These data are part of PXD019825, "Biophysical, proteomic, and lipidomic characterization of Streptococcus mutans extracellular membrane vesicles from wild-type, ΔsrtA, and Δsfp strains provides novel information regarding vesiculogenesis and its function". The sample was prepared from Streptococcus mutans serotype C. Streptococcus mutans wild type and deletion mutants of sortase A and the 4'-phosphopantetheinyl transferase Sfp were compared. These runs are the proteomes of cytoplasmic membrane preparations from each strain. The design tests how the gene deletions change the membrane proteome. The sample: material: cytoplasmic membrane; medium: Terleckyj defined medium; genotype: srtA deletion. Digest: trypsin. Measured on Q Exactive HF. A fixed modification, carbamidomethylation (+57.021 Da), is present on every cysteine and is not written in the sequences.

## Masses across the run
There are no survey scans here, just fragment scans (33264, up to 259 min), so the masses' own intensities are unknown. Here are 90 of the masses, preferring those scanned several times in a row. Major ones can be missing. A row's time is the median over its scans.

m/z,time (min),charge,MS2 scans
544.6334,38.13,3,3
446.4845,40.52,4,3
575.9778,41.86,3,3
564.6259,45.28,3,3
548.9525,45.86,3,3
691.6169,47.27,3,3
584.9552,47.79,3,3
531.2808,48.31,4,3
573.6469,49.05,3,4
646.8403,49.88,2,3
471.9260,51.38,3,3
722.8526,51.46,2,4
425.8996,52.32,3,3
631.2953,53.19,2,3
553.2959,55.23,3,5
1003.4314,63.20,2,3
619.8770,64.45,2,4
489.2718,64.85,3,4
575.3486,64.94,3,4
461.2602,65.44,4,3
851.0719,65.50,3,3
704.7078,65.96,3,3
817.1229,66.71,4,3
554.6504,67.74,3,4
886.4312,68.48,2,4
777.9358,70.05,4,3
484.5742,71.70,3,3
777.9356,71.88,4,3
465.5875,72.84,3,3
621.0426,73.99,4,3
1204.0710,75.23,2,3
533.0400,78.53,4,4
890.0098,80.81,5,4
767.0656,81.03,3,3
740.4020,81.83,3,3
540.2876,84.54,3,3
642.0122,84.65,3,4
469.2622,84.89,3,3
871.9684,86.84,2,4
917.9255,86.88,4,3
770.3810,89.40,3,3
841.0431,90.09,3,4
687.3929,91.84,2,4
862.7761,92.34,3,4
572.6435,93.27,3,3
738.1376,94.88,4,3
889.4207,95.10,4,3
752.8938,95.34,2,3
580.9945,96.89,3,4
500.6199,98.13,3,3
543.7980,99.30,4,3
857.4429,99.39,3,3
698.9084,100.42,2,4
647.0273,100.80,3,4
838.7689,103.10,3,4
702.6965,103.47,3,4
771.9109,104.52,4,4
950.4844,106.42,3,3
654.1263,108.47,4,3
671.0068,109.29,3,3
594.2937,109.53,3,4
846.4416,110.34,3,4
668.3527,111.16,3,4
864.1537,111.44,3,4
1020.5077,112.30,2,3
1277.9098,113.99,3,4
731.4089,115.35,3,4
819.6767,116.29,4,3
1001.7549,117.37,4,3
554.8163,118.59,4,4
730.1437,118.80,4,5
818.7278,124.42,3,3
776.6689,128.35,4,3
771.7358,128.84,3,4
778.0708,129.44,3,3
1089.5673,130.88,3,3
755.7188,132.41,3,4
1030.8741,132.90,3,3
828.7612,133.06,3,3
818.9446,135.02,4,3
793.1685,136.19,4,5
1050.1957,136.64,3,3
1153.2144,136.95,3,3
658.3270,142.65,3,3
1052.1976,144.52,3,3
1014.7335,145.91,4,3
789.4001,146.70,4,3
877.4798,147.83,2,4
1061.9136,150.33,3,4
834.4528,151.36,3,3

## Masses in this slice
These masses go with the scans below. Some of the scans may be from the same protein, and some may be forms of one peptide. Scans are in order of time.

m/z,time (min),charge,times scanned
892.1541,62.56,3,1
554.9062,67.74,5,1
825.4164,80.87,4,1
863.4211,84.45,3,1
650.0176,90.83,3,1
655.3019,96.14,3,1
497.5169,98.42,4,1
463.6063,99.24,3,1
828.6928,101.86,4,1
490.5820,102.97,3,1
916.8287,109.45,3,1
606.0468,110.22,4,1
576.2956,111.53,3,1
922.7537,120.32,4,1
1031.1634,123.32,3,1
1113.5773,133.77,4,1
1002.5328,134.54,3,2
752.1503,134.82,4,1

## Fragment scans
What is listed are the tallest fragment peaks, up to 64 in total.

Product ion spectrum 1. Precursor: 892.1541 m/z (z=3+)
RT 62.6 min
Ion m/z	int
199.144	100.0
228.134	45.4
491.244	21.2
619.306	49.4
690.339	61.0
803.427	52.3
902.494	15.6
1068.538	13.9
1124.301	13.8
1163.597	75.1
Proposed peptide: VVVQLKEEKEQTVGGFVLAGASQEK with an M+1 precursor
Posterior probability: 85%
Close rivals: VVVQLKEEKEQ[+0.9840]TVGGFVLAGASQEK - 5%
What each peak is (first sequence): b2 (199.14) | y12 (1163.60) | y7 (690.34) | y8 (803.43) | y6 (619.31) | internal-VQ (228.13) | y4 (491.24) | y9 (902.49)

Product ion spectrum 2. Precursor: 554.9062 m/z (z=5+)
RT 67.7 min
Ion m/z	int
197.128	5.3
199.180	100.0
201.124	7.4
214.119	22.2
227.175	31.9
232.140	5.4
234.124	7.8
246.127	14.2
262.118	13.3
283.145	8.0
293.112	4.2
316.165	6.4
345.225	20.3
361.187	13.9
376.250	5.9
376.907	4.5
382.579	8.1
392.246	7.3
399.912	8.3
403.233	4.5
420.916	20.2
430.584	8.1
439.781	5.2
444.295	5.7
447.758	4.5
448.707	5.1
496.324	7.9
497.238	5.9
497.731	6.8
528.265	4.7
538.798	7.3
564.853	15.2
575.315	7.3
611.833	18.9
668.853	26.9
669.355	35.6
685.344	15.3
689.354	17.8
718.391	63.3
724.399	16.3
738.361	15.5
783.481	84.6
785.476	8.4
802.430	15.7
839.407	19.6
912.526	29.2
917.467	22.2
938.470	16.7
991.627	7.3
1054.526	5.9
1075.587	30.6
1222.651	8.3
Proposed peptide: VRKPNALVLHCLPAFHDLNTEIGR
Posterior probability: 90%
What each peak is: y8 (917.47) | y3 (345.23) | y6 (689.35) | y16-17(2+) (938.47) | y7 (802.43) | y12(2+) (685.34) | b10(2+) (564.85) | b9(2+) (496.32) | y5 (575.32) | b9 (991.63) | y9 (1054.53) | y2 (232.14) | b8(2+) (439.78) | b10(3+) (376.91)
Probable second peptide in the scan: LIVNFYEPNKGIVR (3+, m/z 554.65): b2 (227.18) | y4 (444.30) | y7 (783.48) | y8 (912.53) | y9 (1075.59) | y10 (1222.65)

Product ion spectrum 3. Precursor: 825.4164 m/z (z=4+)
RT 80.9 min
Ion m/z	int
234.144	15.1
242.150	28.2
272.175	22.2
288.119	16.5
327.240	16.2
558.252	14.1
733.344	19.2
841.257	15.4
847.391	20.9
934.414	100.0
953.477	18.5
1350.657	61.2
Proposed peptide: LAGLGVAMANAPQAVKNEADIETVSNNDNGVSK with an M+1 precursor
Posterior probability: 55%
What each peak is: y9 (934.41) | b3 (242.15) | y8 (847.39) | y7 (733.34) | y2 (234.14)

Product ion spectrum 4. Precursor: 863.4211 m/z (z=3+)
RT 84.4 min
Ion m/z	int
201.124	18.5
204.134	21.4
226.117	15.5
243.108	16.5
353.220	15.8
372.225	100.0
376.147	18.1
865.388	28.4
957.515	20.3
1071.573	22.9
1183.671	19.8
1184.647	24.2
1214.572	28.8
Proposed peptide: DSDGDGQPDYLQLIADNKATVPQK
Posterior probability: 60%
What each peak is: y3 (372.23) | y11 (1184.65) | y10 (1071.57) | y17(2+) (957.52) | internal-TV (201.12) | internal-PDY (376.15) | internal-QP (226.12)

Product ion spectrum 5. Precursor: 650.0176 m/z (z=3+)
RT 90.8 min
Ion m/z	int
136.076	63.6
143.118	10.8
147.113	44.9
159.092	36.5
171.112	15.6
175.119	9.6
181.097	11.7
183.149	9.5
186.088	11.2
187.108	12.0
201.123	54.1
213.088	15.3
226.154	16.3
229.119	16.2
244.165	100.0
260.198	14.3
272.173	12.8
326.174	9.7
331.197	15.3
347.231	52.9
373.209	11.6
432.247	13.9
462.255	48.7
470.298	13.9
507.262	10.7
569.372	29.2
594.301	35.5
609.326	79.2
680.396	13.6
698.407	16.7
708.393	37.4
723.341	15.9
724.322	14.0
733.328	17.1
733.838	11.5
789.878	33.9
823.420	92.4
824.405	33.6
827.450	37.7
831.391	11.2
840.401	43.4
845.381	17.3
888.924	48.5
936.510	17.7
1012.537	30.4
Proposed peptide: not identified

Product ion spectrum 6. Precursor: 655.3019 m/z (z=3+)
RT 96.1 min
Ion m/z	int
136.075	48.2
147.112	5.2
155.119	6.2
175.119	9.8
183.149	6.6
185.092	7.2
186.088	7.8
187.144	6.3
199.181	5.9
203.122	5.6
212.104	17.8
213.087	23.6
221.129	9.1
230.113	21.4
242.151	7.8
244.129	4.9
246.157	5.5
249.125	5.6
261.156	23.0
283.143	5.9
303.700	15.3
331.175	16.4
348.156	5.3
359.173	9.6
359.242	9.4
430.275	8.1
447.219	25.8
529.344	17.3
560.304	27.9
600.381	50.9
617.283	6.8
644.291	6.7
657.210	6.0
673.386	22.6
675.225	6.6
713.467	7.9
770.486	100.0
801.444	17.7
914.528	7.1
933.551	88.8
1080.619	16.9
Proposed peptide: DSDGDGQPDYLQLIADNK
Posterior probability: 90%
What each peak is: imm(Y) (136.08) | y5 (560.30) | y4 (447.22) | y2 (261.16) | y6 (673.39) | y7 (801.44) | y8 (914.53) | b7 (675.23) | b7-18 (657.21) | y1 (147.11) | y2-17 (244.13)
Probable second peptide in the scan: GATFYGIAVALAR (2+, m/z 655.37): y1 (175.12) | b3 (230.11) | y2 (246.16) | y3 (359.24) | y4 (430.28) | y5 (529.34) | y6 (600.38) | y7 (713.47) | y8 (770.49) | y9 (933.55) | y10 (1080.62)

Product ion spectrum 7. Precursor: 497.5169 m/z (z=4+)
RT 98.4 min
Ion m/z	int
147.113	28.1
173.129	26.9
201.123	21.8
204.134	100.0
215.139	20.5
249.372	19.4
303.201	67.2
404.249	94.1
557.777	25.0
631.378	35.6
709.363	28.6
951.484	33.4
Proposed peptide: SKHQDILEYLENLTVGK
Posterior probability: 99%
What each peak is: y2 (204.13) | y4 (404.25) | y3 (303.20) | y6 (631.38) | b8 (951.48) | b6 (709.36) | y1 (147.11) | internal-TV-28 (173.13) | b9(2+) (557.78) | internal-TV (201.12) | internal-LT (215.14)

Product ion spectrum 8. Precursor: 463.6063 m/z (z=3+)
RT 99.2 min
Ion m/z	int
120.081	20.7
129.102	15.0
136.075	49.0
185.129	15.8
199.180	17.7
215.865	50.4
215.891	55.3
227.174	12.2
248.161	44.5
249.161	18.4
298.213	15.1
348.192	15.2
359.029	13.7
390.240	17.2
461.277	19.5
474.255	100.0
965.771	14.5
Proposed peptide: ILYIAILDPETK
Posterior probability: 90%
What each peak is: y4 (474.26) | imm(Y) (136.08) | y2 (248.16) | internal-LYIA (461.28) | a2 (199.18) | b3 (390.24) | internal-IA (185.13) | internal-YIA (348.19) | internal-IAI (298.21) | y1-18 (129.10) | b2 (227.17)

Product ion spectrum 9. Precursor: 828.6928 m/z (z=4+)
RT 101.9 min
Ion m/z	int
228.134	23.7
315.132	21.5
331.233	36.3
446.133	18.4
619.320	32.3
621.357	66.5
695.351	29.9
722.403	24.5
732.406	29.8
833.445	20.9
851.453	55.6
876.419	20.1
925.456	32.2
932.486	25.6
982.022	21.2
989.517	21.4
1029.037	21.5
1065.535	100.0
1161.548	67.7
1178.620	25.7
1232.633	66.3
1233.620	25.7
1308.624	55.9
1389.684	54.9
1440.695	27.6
Proposed peptide: no confident match

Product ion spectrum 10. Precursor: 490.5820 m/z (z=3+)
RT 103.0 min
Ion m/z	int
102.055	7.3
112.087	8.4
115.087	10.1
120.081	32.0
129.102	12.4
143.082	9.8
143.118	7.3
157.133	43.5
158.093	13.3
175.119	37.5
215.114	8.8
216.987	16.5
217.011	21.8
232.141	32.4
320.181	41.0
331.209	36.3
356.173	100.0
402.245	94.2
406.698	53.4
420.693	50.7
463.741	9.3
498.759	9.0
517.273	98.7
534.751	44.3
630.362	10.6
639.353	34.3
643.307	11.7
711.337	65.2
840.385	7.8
Proposed peptide: FEDLTLAYLGDGR
Posterior probability: 90%
What each peak is: y5 (517.27) | y1 (175.12) | y2 (232.14) | imm(F) (120.08) | y1-17 (158.09) | y2-17 (215.11) | imm(R-17) (112.09) | imm(E) (102.06)

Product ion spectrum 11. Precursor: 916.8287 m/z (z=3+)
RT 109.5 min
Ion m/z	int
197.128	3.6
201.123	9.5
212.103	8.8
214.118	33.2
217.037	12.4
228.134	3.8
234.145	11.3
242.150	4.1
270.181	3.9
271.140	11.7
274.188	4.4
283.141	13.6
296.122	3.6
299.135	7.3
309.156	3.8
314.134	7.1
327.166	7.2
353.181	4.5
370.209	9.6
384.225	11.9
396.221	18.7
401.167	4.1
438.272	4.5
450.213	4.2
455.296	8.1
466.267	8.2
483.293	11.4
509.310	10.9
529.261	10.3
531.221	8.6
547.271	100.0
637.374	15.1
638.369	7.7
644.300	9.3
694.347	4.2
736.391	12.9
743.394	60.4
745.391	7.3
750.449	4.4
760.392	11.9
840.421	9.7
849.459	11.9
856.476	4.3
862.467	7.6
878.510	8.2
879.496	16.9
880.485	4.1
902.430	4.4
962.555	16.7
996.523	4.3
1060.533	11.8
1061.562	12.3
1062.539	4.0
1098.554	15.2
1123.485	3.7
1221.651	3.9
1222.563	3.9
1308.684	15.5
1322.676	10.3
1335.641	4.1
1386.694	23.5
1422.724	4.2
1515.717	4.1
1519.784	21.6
Proposed peptide: no reliable match
Some peaks fit a peptide that may have been co-isolated: SLNPNSCVLIVDDFLK (2+, m/z 917.48): b2 (201.12) | y6 (736.39) | y8 (962.56) | b10 (1098.55) | y10 (1221.65) | y11 (1308.68) | y12 (1422.72) | y13 (1519.78)

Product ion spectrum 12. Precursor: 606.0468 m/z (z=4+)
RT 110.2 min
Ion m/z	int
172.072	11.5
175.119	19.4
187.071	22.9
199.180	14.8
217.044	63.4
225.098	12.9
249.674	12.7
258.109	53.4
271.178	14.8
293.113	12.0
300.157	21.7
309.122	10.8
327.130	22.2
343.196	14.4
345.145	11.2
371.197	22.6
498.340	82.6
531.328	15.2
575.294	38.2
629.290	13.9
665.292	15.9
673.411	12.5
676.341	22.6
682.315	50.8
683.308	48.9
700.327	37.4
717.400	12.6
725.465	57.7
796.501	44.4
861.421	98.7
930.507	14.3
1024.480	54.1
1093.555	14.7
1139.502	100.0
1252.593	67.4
Proposed peptide: ETNLGNAVADALLDYGQTGFSHK
Posterior probability: 90%
What each peak is: y10 (1139.50) | y8 (861.42) | y11 (1252.59) | y9 (1024.48) | internal-ADA (258.11) | b7-18 (682.32) | y5 (575.29) | b7 (700.33) | internal-AD (187.07) | y6 (676.34) | b3-18 (327.13) | internal-DAL (300.16) | b6 (629.29) | internal-SH (225.10) | internal-GN (172.07)

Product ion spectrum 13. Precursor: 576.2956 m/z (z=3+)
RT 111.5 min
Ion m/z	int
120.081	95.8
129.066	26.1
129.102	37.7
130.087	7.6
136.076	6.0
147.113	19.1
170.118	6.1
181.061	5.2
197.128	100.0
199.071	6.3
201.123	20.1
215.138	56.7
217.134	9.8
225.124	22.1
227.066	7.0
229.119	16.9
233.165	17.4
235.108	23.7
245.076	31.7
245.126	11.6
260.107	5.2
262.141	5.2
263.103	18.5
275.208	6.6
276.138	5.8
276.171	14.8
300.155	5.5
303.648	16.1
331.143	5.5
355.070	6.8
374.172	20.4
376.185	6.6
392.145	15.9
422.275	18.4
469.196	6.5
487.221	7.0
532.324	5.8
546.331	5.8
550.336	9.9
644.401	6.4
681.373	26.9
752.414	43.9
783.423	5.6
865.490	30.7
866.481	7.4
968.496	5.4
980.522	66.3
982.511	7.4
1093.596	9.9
Proposed peptide: EIEDFIDLAMQFKK
Posterior probability: 99%
What each peak is: imm(F) (120.08) | y8 (980.52) | a2 (215.14) | y6 (752.41) | y1-18 (129.10) | internal-ED (245.08) | y7 (865.49) | y5 (681.37) | internal-DF-28 (235.11) | b2-18 (225.12) | internal-ID-28 (201.12) | y1 (147.11) | internal-DF (263.10) | y3 (422.28) | internal-ID (229.12) | internal-EDF (392.15) | internal-FK (276.17) | y9 (1093.60) | y4 (550.34) | y1-17 (130.09) | internal-ED-18 (227.07) | y2 (275.21) | internal-DFI (376.19) | b4-18 (469.20) | y4-18 (532.32) | internal-DLA (300.16) | internal-AMQ (331.14) | internal-MQ (260.11)

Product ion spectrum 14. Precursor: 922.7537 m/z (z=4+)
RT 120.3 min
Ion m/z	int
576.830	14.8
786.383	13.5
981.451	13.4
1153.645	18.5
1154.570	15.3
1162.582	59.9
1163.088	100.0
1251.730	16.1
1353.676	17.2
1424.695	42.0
Proposed peptide: DKPITKGDIIAVLPFGNSVAQVAATGQNIKDMFTK
Posterior probability: 60%
What each peak is: y22(2+) 13C (1163.09) | y22(2+) (1162.58) | y13 (1424.70) | y12 (1353.68) | b12 (1251.73) | b11(2+) (576.83)

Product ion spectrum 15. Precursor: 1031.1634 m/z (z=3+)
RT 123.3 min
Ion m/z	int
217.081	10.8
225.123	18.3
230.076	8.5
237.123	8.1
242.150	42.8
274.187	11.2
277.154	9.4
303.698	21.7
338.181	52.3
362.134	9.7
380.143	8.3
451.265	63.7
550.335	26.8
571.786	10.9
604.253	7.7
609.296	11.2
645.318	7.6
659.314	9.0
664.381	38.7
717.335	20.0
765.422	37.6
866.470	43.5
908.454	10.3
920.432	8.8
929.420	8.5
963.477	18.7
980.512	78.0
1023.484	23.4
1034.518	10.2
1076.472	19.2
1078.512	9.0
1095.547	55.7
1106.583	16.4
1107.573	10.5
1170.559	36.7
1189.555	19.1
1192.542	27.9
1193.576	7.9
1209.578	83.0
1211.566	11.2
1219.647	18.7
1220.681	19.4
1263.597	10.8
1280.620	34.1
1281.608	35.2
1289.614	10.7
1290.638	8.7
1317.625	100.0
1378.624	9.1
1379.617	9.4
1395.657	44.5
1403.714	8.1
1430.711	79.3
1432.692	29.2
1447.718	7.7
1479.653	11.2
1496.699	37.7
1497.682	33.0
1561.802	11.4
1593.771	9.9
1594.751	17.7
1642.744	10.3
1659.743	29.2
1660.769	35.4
Proposed peptide: no confident match
Some peaks fit a peptide that may have been co-isolated: LQMDLLGHDFFIYTDANDNTTNVLYR (3+, m/z 1030.50): b2 (242.15) | y2 (338.18) | y3 (451.27) | y4 (550.34) | y5 (664.38) | y6 (765.42) | y7 (866.47) | y8 (980.51) | y9 (1095.55) | b10 (1170.56) | y10 (1209.58) | y11 (1280.62) | b11 (1317.63) | y12 (1395.66) | b12 (1430.71) | y13 (1496.70) | b13 (1593.77)

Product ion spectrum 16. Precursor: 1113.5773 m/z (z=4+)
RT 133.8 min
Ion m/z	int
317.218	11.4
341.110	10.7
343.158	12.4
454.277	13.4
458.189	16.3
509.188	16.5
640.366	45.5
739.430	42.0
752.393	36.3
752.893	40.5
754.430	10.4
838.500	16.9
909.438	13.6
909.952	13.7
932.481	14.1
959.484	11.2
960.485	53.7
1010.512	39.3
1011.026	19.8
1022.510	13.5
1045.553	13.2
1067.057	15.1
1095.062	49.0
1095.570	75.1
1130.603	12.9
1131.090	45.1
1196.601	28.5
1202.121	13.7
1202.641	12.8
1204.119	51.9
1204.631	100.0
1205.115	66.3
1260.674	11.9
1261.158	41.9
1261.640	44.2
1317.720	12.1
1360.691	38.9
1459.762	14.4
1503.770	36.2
Proposed peptide: not identified

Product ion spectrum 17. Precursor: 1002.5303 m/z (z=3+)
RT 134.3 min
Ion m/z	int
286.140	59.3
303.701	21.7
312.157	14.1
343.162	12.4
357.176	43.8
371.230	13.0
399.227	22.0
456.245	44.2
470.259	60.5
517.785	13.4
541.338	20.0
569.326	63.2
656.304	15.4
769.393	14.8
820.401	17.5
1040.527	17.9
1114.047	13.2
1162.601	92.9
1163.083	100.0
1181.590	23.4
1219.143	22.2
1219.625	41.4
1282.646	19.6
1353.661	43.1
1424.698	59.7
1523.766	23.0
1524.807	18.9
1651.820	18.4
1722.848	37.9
Proposed peptide: GDIIAVLPFGNSVAQVAATGQNIKDMFTK
Posterior probability: 99%
What each peak is: y22(2+) (1162.60) | b6 (569.33) | b5 (470.26) | y13 (1424.70) | b3 (286.14) | y12 (1353.66) | y10 (1181.59) | y14 (1523.77) | y23(2+) (1219.14) | b4 (399.23) | y11 (1282.65) | y15 (1651.82) | y20(2+) (1040.53) | y6 (769.39) | y21(2+) (1114.05) | a4 (371.23)

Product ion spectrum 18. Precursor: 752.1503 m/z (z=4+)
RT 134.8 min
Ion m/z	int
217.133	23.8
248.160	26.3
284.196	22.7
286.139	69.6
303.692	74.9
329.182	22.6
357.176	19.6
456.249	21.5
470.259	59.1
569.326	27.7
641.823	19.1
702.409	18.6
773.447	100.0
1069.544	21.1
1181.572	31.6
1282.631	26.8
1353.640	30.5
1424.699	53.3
Same neutral mass as scan 17, at another charge. The peaks in common include that scan's b3, b5, b6, y10, y11 and y13.
Proposed peptide: GDIIAVLPFGNSVAQVAATGQNIKDMFTK
Posterior probability: 60%
What each peak is: b3 (286.14) | b5 (470.26) | y13 (1424.70) | y10 (1181.57) | b6 (569.33) | y11 (1282.63) | y2 (248.16) | internal-IAV (284.20) | y11(2+) (641.82)

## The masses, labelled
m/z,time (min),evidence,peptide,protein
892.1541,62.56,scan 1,VVVQLKEEKEQTVGGFVLAGASQEK with an M+1 precursor,groES
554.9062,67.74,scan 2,VRKPNALVLHCLPAFHDLNTEIGR,argF
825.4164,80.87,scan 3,LAGLGVAMANAPQAVKNEADIETVSNNDNGVSK with an M+1 precursor (uncertain),"sppA, if the peptide is right"
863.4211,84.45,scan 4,DSDGDGQPDYLQLIADNKATVPQK (uncertain),"5'-nucleotidase C-terminal domain-containing protein (A0AAX1K3E7), if the peptide is right"
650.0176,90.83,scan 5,unassigned,-
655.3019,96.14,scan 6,DSDGDGQPDYLQLIADNK,5'-nucleotidase C-terminal domain-containing protein (A0AAX1K3E7)
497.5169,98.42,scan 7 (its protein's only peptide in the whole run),SKHQDILEYLENLTVGK,spxR (rests on one peptide)
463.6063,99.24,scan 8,ILYIAILDPETK,5'-nucleotidase C-terminal domain-containing protein (A0AAX1K3E7)
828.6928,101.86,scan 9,unassigned,-
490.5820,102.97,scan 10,FEDLTLAYLGDGR,argF
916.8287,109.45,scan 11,unassigned,-
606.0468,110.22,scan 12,ETNLGNAVADALLDYGQTGFSHK,5'-nucleotidase C-terminal domain-containing protein (A0AAX1K3E7)
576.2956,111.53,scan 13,EIEDFIDLAMQFKK,argF
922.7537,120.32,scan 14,DKPITKGDIIAVLPFGNSVAQVAATGQNIKDMFTK (uncertain),"5'-nucleotidase C-terminal domain-containing protein (A0AAX1K3E7), if the peptide is right"
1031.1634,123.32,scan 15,unassigned,-
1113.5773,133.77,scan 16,unassigned,-
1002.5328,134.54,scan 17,GDIIAVLPFGNSVAQVAATGQNIKDMFTK,5'-nucleotidase C-terminal domain-containing protein (A0AAX1K3E7)
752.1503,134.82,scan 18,GDIIAVLPFGNSVAQVAATGQNIKDMFTK (uncertain),"5'-nucleotidase C-terminal domain-containing protein (A0AAX1K3E7), if the peptide is right"

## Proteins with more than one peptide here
- Scans 2, 10 and 13: 3 peptides of Ornithine carbamoyltransferase (argF, Q8DVC9). These scans cover residues 17-30, 150-162 and 256-279 of its 326 residues.
- Scans 6, 8, 12 and 17: 4 peptides of 5'-nucleotidase C-terminal domain-containing protein (IGS65_002255, A0AAX1K3E7). These scans cover residues 426-448, 472-500, 550-561 and 633-650 of its 741 residues. Scans 4, 14 and 18 may belong here too.